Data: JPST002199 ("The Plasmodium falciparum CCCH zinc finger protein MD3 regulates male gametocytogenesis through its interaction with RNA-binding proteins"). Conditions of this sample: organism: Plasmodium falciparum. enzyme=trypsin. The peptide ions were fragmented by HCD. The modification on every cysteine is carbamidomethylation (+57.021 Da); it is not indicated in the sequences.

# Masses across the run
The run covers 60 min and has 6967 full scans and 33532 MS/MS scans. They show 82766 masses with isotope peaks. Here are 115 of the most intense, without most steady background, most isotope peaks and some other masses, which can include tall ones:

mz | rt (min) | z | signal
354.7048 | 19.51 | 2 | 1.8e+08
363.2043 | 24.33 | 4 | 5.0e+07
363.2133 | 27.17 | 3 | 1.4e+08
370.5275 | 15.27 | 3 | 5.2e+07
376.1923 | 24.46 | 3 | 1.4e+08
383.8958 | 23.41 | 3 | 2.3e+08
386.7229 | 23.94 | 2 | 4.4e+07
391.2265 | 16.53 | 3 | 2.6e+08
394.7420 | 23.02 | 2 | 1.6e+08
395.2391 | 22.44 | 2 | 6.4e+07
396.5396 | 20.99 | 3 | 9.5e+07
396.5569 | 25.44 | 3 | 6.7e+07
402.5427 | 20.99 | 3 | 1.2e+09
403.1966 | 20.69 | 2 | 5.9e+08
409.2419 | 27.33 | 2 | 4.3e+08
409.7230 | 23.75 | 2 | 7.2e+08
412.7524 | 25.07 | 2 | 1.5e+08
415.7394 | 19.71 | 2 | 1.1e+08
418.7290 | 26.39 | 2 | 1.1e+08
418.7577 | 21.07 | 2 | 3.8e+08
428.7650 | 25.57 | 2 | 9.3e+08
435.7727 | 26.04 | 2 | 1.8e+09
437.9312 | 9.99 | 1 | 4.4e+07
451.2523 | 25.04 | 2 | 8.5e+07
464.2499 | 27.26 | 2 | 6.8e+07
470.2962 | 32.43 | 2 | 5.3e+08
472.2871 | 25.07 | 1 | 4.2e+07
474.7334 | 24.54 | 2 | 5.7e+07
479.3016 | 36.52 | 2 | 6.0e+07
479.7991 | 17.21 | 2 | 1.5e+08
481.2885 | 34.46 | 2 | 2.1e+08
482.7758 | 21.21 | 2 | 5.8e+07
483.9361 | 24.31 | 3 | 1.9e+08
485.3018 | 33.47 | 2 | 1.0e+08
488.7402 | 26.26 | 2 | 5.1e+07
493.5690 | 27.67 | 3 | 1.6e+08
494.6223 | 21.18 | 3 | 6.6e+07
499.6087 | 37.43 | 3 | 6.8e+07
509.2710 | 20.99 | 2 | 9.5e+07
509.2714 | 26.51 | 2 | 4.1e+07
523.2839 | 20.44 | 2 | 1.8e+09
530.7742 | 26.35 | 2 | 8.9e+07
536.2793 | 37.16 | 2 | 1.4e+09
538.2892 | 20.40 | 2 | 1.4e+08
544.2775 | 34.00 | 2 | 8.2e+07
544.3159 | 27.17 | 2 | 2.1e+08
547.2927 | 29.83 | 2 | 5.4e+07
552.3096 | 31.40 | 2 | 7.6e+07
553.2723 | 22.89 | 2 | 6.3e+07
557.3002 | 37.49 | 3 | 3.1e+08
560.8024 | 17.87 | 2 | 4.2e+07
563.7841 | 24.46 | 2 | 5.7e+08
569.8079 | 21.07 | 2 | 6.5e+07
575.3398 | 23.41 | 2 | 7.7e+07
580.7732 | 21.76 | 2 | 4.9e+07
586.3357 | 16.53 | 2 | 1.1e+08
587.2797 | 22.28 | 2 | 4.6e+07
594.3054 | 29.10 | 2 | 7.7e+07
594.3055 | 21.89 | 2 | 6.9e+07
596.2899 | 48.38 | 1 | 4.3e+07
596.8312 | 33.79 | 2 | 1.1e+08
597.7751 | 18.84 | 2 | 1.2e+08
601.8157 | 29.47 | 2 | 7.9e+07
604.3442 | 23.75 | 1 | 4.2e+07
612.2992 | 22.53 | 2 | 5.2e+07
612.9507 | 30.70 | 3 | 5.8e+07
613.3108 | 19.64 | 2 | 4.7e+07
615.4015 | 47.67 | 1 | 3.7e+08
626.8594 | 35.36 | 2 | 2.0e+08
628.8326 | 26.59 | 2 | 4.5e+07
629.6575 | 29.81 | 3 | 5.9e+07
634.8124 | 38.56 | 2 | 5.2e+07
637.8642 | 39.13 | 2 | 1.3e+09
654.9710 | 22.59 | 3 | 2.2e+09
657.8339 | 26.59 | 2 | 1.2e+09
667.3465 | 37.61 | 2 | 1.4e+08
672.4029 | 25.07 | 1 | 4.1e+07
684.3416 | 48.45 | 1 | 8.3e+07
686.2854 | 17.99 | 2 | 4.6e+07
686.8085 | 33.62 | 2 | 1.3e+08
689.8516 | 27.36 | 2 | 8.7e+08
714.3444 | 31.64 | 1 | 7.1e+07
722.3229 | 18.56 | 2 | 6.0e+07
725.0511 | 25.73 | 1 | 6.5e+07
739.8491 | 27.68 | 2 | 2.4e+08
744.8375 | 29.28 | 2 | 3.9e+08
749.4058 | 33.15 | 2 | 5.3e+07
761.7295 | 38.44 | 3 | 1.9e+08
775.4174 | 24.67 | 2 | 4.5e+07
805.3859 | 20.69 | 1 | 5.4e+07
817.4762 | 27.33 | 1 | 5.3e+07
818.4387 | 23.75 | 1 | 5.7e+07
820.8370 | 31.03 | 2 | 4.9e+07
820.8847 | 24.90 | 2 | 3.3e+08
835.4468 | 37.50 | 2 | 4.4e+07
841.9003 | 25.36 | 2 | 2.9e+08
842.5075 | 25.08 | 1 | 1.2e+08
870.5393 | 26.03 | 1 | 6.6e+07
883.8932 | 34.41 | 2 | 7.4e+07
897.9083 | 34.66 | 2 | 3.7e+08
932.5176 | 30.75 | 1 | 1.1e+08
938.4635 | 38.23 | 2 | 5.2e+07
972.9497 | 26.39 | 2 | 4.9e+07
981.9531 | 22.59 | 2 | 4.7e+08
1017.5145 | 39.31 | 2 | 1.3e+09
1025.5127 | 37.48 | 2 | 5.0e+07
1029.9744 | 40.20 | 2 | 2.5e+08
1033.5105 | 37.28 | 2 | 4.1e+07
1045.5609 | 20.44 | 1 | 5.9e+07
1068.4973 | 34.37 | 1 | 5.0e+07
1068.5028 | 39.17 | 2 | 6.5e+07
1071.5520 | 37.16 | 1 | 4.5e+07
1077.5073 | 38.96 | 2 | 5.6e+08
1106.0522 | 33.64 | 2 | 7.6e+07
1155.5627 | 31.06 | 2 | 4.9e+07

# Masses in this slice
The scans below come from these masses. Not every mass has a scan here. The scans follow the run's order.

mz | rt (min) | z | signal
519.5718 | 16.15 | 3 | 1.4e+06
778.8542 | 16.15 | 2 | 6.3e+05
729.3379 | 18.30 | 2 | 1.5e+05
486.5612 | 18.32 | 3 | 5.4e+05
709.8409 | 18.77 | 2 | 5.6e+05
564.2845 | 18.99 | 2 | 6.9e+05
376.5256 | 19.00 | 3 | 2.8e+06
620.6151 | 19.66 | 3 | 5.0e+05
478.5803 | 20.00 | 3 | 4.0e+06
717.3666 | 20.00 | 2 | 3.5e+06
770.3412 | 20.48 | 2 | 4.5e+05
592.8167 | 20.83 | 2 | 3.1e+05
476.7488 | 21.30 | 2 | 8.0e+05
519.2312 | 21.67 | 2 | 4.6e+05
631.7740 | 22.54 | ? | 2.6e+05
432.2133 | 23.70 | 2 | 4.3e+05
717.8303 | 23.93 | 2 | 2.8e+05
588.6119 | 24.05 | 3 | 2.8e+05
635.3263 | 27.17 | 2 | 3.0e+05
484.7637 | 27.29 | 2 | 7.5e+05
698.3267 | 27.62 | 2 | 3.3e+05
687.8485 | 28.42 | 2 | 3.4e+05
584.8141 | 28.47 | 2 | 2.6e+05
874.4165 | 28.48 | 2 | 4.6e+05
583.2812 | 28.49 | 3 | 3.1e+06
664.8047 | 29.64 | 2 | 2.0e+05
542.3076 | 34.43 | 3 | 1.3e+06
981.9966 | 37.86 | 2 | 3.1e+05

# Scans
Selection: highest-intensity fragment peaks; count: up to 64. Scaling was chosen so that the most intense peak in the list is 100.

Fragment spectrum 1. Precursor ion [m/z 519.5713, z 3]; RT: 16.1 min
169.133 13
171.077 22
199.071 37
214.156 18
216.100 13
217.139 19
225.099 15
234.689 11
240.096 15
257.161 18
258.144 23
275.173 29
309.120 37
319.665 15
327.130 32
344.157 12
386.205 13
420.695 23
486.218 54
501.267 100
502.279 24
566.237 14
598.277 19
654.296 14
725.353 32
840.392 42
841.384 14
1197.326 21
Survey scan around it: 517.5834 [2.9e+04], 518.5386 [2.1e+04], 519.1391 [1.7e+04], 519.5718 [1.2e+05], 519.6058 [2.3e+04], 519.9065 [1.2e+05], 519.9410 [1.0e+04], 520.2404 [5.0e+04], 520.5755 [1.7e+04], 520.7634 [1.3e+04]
Best candidate: ESQQLMDSHPEQK
Reliability: 0.99
Fragment matches: 275.17: y2 +QK, 501.27: y4 +PE, 319.67: y5++ +H, 725.35: y6 +S, 840.39: y7 +D, 420.70: y7++, 486.22: y8++ +M, 257.16: y2-H2O, 258.14: y2-NH3, 386.21: y3-H2O, 598.28: y10-NH3++, 199.07: b2-H2O, 327.13: b3-H2O, 216.10: int. SQ, 225.10: int. SH, 344.16: int. SQQ

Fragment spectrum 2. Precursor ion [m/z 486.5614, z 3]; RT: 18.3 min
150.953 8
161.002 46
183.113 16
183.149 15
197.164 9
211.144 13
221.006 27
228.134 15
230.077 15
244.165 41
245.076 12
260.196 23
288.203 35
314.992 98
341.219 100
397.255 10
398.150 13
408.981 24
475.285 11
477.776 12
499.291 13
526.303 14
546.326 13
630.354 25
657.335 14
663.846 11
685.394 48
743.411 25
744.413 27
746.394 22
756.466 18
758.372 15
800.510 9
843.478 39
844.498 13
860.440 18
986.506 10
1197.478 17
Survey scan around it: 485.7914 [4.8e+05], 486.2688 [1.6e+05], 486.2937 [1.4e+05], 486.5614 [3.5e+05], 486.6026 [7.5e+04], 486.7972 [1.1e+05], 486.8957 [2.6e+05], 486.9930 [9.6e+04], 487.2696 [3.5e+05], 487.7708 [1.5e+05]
Best candidate: INDENNTMEHIK
Reliability: 0.90
Fragment matches: 260.20: y2 +IK, 397.26: y3 +H, 526.30: y4 +E, 657.34: y5 +M, 758.37: y6 +T, 228.13: b2 +IN

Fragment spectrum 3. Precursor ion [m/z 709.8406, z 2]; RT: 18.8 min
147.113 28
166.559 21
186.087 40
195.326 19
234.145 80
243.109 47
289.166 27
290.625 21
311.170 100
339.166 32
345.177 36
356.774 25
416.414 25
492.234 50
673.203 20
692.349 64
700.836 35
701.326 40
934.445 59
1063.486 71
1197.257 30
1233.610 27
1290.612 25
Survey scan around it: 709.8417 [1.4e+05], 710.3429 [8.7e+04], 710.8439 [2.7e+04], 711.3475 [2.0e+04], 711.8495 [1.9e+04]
Best candidate: QGGIENQSLEESK
Reliability: 0.99
Fragment matches: 147.11: y1 +K, 234.15: y2 +S, 492.23: y4 +EE, 692.35: y6 +SL, 934.45: y8 +NQ, 1063.49: y9 +E, 1233.61: y11 +GI, 1290.61: y12 +G, 186.09: b2 +QG, 243.11: b3 +G, 345.18: y3-H2O, 339.17: b4-NH3, 700.84: prec-H2O++, 701.33: prec-NH3++

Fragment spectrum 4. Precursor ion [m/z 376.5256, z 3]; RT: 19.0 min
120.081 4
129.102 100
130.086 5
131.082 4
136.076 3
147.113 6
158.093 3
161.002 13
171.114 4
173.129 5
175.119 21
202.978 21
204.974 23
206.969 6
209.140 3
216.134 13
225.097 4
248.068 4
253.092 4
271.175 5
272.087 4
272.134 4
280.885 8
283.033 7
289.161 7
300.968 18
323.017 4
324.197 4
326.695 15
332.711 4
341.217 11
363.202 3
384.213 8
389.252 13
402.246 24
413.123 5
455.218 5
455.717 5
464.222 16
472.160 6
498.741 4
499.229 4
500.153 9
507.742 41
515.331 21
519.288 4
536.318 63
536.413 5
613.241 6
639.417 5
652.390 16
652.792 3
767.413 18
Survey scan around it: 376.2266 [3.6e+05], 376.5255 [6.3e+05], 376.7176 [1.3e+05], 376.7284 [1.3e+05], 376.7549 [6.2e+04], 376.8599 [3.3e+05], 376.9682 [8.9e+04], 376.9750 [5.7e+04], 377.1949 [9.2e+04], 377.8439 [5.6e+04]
Best candidate: LSCDHIINR
Reliability: 0.99
Fragment matches: 175.12: y1 +R, 289.16: y2 +N, 402.25: y3 +I, 515.33: y4 +I, 652.39: y5 +H, 326.70: y5++, 767.41: y6 +D, 384.21: y6++, 464.22: y7++ +C, 507.74: y8++ +S, 613.24: b5, 158.09: y1-NH3, 272.13: y2-NH3, 455.22: y7-H2O++, 455.72: y7-NH3++, 498.74: y8-H2O++, 499.23: y8-NH3++, 173.13: a2, 341.22: int. IIN, 413.12: int. CDH, 500.15: int. SCDH

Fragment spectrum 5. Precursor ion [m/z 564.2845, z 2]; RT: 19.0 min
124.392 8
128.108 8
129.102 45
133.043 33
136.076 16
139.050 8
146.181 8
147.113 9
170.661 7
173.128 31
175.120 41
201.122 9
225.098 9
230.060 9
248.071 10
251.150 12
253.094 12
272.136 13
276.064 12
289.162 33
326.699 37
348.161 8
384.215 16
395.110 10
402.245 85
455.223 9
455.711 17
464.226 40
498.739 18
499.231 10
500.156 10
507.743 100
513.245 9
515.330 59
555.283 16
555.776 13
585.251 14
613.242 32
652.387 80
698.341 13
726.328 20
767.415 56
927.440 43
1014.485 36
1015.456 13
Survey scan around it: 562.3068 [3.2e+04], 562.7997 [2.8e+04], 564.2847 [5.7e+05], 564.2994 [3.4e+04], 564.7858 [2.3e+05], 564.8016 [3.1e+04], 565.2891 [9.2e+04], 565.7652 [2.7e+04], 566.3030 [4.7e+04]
Same neutral mass as scan 4, in a different charge state and at about the same time. Shared peaks include scan 4's y3, y4, y5, y5++, y6, y6++, y7++ and y8++.
Best candidate: LSCDHIINR
Reliability: 0.99
Fragment matches: 175.12: y1 +R, 289.16: y2 +N, 402.25: y3 +I, 515.33: y4 +I, 652.39: y5 +H, 326.70: y5++, 767.42: y6 +D, 384.22: y6++, 927.44: y7 +C, 464.23: y7++, 1014.49: y8 +S, 507.74: y8++, 201.12: b2 +LS, 613.24: b5 +CDH, 726.33: b6 +I, 272.14: y2-NH3, 455.22: y7-H2O++, 455.71: y7-NH3++, 498.74: y8-H2O++, 499.23: y8-NH3++, 173.13: a2, 555.28: prec-H2O++, 555.78: prec-NH3++, 225.10: int. DH-CO, 230.06: int. SC-H2O, 248.07: int. SC, 251.15: int. HI, 253.09: int. DH, 276.06: int. CD, 500.16: int. SCDH, 133.04: immonium C(cam)

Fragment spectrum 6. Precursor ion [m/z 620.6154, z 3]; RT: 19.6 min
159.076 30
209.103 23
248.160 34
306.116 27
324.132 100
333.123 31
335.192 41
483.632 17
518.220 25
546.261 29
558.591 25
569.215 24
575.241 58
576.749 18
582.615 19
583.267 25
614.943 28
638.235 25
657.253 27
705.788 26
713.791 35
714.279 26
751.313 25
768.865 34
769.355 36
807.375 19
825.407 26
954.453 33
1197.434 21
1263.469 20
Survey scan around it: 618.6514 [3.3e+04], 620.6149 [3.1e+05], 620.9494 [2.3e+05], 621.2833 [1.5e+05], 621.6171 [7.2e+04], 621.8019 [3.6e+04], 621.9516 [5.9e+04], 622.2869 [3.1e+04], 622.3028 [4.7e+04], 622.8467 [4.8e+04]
Best candidate: DAHMNSLHENYNVSTK
Reliability: 0.99
Fragment matches: 248.16: y2 +TK, 335.19: y3 +S, 825.41: y7, 954.45: y8 +E, 546.26: y9++ +H, 768.87: y13++, 324.13: b3 +DAH, 569.22: b5 +MN, 518.22: b9++, 575.24: b10++ +N, 713.79: b12++ +YN, 306.12: b3-H2O, 638.24: b6-H2O, 751.31: b7-H2O, 159.08: a2, 614.94: prec-NH3+++, 209.10: int. AH, 333.12: int. MNS

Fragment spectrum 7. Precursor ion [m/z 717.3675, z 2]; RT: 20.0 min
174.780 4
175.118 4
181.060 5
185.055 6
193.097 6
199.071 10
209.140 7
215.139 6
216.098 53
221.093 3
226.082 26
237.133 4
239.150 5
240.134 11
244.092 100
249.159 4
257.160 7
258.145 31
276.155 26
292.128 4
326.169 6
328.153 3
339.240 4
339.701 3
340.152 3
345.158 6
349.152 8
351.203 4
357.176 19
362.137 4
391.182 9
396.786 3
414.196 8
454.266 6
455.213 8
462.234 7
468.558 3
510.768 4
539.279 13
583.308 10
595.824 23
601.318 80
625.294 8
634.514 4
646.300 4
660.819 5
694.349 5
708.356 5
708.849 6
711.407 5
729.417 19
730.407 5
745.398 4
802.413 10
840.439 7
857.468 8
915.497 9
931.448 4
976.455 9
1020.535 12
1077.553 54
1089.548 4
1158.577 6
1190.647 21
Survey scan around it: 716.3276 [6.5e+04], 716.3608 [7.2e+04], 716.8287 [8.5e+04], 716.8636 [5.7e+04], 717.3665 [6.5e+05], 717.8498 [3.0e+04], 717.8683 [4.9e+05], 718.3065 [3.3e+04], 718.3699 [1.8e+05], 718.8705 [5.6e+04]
Best candidate: NEIGYQKPLDEK
Reliability: 0.99
Fragment matches: 276.16: y2 +EK, 391.18: y3 +D, 601.32: y5 +PL, 729.42: y6 +K, 857.47: y7 +Q, 1020.54: y8 +Y, 510.77: y8++, 1077.55: y9 +G, 539.28: y9++, 1190.65: y10 +I, 595.82: y10++, 244.09: b2 +NE, 357.18: b3 +I, 414.20: b4 +G, 1158.58: b10, 258.15: y2-H2O, 583.31: y5-H2O, 711.41: y6-H2O, 840.44: y7-NH3, 226.08: b2-H2O, 340.15: b3-NH3, 216.10: a2, 708.36: prec-H2O++, 708.85: prec-NH3++, 193.10: int. GY-CO, 221.09: int. GY, 257.16: int. QK, 292.13: int. YQ, 326.17: int. PLD, 339.24: int. KPL, 349.15: int. GYQ, 454.27: int. KPLD, 455.21: int. PLDE, 462.23: int. IGYQ

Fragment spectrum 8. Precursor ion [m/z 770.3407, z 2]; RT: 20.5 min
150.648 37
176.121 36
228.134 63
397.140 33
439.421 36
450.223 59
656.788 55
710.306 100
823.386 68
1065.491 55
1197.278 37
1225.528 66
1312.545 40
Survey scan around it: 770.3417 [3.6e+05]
Best candidate: LNSCNQIMESSEK
Reliability: 0.99
Fragment matches: 450.22: y4, 710.31: y6 +ME, 823.39: y7 +I, 1065.49: y9 +NQ, 1225.53: y10 +C, 1312.55: y11 +S, 656.79: y11++, 228.13: b2 +LN

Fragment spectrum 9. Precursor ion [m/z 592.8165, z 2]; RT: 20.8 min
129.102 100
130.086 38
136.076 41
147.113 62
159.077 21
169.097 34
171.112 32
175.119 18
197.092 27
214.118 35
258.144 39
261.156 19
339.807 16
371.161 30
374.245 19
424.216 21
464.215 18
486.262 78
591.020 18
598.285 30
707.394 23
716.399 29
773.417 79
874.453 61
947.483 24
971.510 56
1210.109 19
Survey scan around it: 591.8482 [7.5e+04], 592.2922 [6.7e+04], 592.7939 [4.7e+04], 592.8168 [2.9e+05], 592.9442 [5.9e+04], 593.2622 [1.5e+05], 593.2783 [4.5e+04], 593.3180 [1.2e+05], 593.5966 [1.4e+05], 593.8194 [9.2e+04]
Best candidate: VNPTGDINVQK
Reliability: 0.99
Fragment matches: 147.11: y1 +K, 374.25: y3 +VQ, 716.40: y6 +DIN, 773.42: y7 +G, 874.45: y8 +T, 971.51: y9 +P, 486.26: y9++, 214.12: b2 +VN, 129.10: y1-H2O, 130.09: y1-NH3, 258.14: y2-NH3, 197.09: b2-NH3, 159.08: int. TG, 598.29: int. PTGDIN

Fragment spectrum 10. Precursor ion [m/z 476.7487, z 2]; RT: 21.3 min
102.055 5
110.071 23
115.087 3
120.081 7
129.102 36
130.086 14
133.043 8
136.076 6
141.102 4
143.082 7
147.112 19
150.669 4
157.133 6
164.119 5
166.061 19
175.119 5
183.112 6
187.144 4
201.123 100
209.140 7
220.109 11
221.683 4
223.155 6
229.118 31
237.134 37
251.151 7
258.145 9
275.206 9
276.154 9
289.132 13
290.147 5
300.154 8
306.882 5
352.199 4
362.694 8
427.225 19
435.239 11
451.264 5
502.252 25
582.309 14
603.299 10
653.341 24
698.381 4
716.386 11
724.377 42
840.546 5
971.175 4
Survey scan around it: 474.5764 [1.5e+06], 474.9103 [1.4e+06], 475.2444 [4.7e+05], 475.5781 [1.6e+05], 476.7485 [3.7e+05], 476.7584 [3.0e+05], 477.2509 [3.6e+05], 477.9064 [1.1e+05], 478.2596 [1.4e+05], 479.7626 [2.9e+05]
Best candidate: DLAAFCKK
Reliability: 0.99
Fragment matches: 147.11: y1 +K, 275.21: y2 +K, 435.24: y3 +C, 582.31: y4 +F, 653.34: y5 +A, 724.38: y6 +A, 362.69: y6++, 229.12: b2 +DL, 300.15: b3 +A, 129.10: y1-H2O, 130.09: y1-NH3, 201.12: a2, 115.09: int. AA-CO, 143.08: int. AA, 289.13: int. CK, 290.15: int. AAF, 120.08: immonium F, 133.04: immonium C(cam)

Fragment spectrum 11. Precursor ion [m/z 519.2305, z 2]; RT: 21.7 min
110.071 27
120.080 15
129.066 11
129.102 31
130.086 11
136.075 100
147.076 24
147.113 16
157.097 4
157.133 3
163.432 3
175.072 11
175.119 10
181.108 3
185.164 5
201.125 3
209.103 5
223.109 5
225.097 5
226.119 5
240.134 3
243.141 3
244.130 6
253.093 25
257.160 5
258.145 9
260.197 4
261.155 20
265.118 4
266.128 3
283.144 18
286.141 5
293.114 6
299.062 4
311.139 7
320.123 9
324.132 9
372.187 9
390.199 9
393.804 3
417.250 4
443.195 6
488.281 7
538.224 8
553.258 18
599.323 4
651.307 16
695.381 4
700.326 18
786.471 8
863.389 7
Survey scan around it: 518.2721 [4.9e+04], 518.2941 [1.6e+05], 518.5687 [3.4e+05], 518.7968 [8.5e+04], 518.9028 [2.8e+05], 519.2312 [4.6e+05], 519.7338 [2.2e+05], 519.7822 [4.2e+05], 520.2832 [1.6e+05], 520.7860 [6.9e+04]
Best candidate: SSYFYENK
Reliability: 0.99
Fragment matches: 147.11: y1 +K, 261.16: y2 +N, 390.20: y3 +E, 553.26: y4 +Y, 700.33: y5 +F, 863.39: y6 +Y, 175.07: b2 +SS, 129.10: y1-H2O, 130.09: y1-NH3, 244.13: y2-NH3, 372.19: y3-H2O, 320.12: b3-H2O, 147.08: a2, 265.12: int. YE-CO, 283.14: int. YF-CO, 293.11: int. YE, 311.14: int. YF, 120.08: immonium F, 136.08: immonium Y

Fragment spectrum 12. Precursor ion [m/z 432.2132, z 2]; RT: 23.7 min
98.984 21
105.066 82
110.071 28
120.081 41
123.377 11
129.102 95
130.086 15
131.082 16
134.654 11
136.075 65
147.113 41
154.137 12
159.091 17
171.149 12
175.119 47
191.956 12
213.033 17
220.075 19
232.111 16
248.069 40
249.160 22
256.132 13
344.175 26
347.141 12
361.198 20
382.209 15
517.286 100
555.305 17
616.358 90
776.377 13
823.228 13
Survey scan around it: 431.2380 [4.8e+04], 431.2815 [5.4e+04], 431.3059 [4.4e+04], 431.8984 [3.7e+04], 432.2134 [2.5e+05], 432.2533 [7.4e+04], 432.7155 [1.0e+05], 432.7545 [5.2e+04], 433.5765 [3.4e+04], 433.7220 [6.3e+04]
Best candidate: SCVGVWR
Reliability: 0.98
Fragment matches: 175.12: y1 +R, 361.20: y2 +W, 517.29: y4 +GV, 616.36: y5 +V, 776.38: y6 +C, 248.07: b2 +SC, 347.14: b3 +V, 344.18: y2-NH3, 220.08: a2, 159.09: immonium W

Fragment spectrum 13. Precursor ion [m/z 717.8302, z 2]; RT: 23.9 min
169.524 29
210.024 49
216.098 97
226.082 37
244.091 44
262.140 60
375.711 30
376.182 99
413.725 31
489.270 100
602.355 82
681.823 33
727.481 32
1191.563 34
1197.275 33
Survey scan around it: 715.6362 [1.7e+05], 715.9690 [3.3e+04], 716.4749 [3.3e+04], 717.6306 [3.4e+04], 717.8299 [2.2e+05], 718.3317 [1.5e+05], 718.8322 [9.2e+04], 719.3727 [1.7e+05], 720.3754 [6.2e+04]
Best candidate: NEDSCNIIINDK
Reliability: 0.90
Fragment matches: 262.14: y2 +DK, 376.18: y3 +N, 489.27: y4 +I, 602.36: y5 +I, 1191.56: y10, 244.09: b2 +NE, 226.08: b2-H2O, 216.10: a2

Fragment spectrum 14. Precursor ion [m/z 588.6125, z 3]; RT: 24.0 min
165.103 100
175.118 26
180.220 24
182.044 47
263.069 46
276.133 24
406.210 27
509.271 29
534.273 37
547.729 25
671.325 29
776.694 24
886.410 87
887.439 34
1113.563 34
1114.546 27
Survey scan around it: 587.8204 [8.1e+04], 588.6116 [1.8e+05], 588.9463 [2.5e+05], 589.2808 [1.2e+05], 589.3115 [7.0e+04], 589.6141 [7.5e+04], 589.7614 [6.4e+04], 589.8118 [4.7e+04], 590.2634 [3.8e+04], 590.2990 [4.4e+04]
Best candidate: FQDM(ox)LNISQHQCVK
Reliability: 0.90
Fragment matches: 406.21: y3 +CVK, 534.27: y4 +Q, 671.33: y5 +H, 886.41: y7 +SQ, 1113.56: y9 +NI, 276.13: b2 +FQ

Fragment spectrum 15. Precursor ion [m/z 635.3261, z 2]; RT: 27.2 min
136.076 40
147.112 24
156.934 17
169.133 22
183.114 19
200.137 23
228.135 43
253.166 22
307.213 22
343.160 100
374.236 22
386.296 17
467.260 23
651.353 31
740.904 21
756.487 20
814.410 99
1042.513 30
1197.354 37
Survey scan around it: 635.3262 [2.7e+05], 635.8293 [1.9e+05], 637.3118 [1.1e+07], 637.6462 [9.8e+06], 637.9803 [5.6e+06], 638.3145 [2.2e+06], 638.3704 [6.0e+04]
Best candidate: LNDIYYNNLK
Reliability: 0.99
Fragment matches: 147.11: y1 +K, 374.24: y3 +NL, 651.35: y5 +YN, 814.41: y6 +Y, 1042.51: y8 +DI, 228.14: b2 +LN, 343.16: b3 +D, 200.14: a2, 136.08: immonium Y

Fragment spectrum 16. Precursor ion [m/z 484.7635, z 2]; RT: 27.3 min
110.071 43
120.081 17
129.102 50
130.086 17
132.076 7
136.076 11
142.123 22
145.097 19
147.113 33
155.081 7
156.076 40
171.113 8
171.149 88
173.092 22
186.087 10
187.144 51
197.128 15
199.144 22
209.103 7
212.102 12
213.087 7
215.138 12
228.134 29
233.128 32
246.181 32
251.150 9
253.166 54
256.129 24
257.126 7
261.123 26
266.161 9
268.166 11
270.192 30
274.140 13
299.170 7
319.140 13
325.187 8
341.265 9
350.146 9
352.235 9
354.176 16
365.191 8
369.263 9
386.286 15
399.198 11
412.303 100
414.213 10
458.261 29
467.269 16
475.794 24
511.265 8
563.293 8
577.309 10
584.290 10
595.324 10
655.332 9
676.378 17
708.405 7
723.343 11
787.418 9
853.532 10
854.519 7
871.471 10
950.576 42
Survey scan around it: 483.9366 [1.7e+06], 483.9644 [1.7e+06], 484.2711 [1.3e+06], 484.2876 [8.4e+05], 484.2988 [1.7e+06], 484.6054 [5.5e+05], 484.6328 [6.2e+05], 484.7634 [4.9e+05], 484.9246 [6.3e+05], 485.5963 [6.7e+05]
Best candidate: PYIHPDVK
Reliability: 0.99
Fragment matches: 147.11: y1 +K, 246.18: y2 +V, 458.26: y4 +PD, 595.32: y5 +H, 708.41: y6 +I, 871.47: y7 +Y, 261.12: b2 +PY, 511.27: b4 +IH, 723.34: b6 +PD, 129.10: y1-H2O, 130.09: y1-NH3, 577.31: y5-H2O, 233.13: a2, 350.15: int. HPD, 414.21: int. YIH, 110.07: immonium H, 136.08: immonium Y

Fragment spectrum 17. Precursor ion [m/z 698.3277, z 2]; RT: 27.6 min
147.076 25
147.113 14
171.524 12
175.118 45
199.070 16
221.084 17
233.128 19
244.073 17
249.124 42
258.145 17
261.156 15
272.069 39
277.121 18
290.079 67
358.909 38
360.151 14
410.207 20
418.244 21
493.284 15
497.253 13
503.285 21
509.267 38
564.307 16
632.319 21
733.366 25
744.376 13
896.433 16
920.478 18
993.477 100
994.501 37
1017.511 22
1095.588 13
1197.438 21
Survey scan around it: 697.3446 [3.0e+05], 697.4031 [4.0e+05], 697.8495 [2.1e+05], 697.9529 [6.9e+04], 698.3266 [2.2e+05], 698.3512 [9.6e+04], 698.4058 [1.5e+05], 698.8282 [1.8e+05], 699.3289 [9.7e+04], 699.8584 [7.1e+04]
Best candidate: ECLPYTEDLQK
Reliability: 0.99
Fragment matches: 147.11: y1 +K, 503.29: y4 +DLQ, 632.32: y5 +E, 733.37: y6 +T, 896.43: y7 +Y, 993.48: y8 +P, 497.25: y8++, 290.08: b2 +EC, 258.15: y2-NH3, 272.07: b2-H2O

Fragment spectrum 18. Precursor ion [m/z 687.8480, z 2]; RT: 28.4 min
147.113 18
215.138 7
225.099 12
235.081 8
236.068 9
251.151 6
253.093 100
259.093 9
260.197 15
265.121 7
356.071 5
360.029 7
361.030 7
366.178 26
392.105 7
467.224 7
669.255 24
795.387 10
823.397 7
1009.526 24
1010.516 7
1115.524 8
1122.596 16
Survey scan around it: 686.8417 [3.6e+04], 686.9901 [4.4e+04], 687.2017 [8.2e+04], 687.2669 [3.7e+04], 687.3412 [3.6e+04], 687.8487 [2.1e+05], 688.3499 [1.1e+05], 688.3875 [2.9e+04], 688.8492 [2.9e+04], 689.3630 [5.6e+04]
Best candidate: DHITLQDYEIK
Reliability: 0.99
Fragment matches: 147.11: y1 +K, 260.20: y2 +I, 795.39: y6, 1009.53: y8 +TL, 1122.60: y9 +I, 253.09: b2 +DH, 366.18: b3 +I, 467.22: b4 +T, 823.40: b7 +LQD, 235.08: b2-H2O, 225.10: a2, 215.14: int. IT, 251.15: int. HI

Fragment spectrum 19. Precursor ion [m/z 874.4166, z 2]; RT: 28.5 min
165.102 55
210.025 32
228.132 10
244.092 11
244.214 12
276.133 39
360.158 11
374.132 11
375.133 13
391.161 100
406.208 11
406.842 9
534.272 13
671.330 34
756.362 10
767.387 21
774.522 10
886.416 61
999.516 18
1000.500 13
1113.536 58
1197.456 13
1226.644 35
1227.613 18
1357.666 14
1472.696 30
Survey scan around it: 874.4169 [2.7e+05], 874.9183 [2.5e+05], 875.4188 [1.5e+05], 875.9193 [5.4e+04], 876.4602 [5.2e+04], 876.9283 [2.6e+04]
Against scan 14, the neutral mass is about 16.00 Da lighter. The peaks in common include that scan's b2, y3, y4, y5 and y7.
Best candidate: FQDMLNISQHQCVK
Reliability: 0.99
Fragment matches: 406.21: y3 +CVK, 534.27: y4 +Q, 671.33: y5 +H, 886.42: y7 +SQ, 999.52: y8 +I, 1113.54: y9 +N, 1226.64: y10 +L, 1357.67: y11 +M, 1472.70: y12 +D, 276.13: b2 +FQ, 391.16: b3 +D, 374.13: b3-NH3, 228.13: int. LN, 244.09: int. QD, 360.16: int. DML, 375.13: int. QDM

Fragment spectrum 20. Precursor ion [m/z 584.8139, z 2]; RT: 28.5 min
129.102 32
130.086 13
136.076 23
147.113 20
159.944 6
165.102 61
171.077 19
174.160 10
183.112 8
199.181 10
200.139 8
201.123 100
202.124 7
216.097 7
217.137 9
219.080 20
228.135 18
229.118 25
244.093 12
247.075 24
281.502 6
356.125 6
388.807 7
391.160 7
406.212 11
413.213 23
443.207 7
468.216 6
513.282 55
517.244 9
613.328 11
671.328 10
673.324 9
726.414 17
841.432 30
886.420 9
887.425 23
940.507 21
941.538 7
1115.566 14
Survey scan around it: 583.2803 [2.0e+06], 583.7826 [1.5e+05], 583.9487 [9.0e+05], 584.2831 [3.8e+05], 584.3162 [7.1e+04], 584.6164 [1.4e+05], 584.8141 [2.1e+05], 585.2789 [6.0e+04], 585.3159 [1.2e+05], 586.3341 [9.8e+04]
Best candidate: DIVDISIHEK
Reliability: 0.99
Fragment matches: 147.11: y1 +K, 413.21: y3 +HE, 613.33: y5 +SI, 726.41: y6 +I, 841.43: y7 +D, 940.51: y8 +V, 229.12: b2 +DI, 443.21: b4 +VD, 129.10: y1-H2O, 130.09: y1-NH3, 201.12: a2

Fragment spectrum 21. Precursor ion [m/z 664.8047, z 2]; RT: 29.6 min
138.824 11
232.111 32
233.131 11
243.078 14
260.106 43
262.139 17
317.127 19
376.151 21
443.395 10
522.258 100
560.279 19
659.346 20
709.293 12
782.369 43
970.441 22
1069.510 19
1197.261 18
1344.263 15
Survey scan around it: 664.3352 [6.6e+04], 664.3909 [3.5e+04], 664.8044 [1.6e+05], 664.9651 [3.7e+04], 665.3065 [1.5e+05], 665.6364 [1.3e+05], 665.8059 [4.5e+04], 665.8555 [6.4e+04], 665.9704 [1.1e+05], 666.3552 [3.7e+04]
Best candidate: VCVGMPYPYDK
Reliability: 0.99
Fragment matches: 262.14: y2 +DK, 522.26: y4 +PY, 782.37: y6 +PY, 970.44: y8 +GM, 1069.51: y9 +V, 260.11: b2 +VC, 232.11: a2, 317.13: int. CVG, 376.15: int. PYD

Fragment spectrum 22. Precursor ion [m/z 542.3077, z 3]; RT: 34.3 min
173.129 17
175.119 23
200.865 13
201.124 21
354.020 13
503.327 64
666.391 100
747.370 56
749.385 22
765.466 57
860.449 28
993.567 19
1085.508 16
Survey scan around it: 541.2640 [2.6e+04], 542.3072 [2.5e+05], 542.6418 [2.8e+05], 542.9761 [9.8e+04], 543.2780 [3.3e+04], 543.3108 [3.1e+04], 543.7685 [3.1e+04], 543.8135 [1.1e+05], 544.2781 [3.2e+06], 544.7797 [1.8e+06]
Best candidate: KTVTAMDIVYSLKR
Reliability: 0.90
Fragment matches: 175.12: y1 +R, 503.33: y4 +SLK, 666.39: y5 +Y, 765.47: y6 +V, 993.57: y8 +DI, 747.37: b7, 860.45: b8 +I, 173.13: int. TV-CO, 201.12: int. TV

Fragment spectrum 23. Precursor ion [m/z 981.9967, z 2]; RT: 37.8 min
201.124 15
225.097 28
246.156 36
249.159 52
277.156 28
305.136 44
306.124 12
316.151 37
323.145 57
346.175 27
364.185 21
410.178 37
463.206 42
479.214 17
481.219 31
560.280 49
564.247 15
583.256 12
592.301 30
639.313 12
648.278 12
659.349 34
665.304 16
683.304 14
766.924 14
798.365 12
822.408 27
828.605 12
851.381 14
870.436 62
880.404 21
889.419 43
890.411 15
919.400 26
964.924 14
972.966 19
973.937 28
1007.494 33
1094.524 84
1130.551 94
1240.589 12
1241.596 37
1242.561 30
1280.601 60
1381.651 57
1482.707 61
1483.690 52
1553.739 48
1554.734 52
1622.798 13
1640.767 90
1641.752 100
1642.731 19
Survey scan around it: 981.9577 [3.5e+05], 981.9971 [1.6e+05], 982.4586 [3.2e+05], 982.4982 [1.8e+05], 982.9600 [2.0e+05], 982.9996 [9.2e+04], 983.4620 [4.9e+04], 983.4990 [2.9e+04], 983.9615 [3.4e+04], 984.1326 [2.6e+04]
Best candidate: IYSLDIQPYPNYYSVK
Reliability: 0.90
Fragment matches: 659.35: y5, 870.44: y7 +PN, 1130.55: y9 +PY, 277.16: b2 +IY, 364.19: b3 +S, 592.30: b5 +LD, 1240.59: y10-H2O, 1241.60: y10-NH3, 346.18: b3-H2O, 249.16: a2, 316.15: int. SLD, 479.21: int. YSLD
Probable second peptide in the scan: NAHSATTWSGQYVGGAEAR [z=2] - 246.16: y2, 323.15: b3, 410.18: b4, 481.22: b5, 560.28: y6, 822.41: y8, 1007.49: y10, 1094.52: y11, 1280.60: y12, 1381.65: y13, 1482.71: y14, 1553.74: y15, 1640.77: y16

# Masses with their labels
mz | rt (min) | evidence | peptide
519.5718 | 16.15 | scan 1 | ESQQLMDSHPEQK
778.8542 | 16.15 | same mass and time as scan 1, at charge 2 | ESQQLMDSHPEQK
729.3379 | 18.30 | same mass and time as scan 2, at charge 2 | INDENNTMEHIK
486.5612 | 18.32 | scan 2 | INDENNTMEHIK
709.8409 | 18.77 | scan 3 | QGGIENQSLEESK
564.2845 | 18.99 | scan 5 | LSCDHIINR
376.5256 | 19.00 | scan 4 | LSCDHIINR
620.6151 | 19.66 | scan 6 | DAHMNSLHENYNVSTK
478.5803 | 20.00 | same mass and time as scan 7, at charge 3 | NEIGYQKPLDEK
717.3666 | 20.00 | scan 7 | NEIGYQKPLDEK
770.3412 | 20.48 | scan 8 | LNSCNQIMESSEK
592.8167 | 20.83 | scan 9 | VNPTGDINVQK
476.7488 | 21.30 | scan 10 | DLAAFCKK
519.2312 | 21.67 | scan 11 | SSYFYENK
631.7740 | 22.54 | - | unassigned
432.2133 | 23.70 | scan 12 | SCVGVWR
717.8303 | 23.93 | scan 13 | NEDSCNIIINDK
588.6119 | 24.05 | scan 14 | FQDM(ox)LNISQHQCVK
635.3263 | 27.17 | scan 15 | LNDIYYNNLK
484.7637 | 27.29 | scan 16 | PYIHPDVK
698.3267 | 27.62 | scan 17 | ECLPYTEDLQK
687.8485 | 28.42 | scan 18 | DHITLQDYEIK
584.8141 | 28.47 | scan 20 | DIVDISIHEK
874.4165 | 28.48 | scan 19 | FQDMLNISQHQCVK
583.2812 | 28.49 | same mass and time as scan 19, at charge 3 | FQDMLNISQHQCVK
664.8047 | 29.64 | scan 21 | VCVGMPYPYDK
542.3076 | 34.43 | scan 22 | KTVTAMDIVYSLKR
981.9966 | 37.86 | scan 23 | IYSLDIQPYPNYYSVK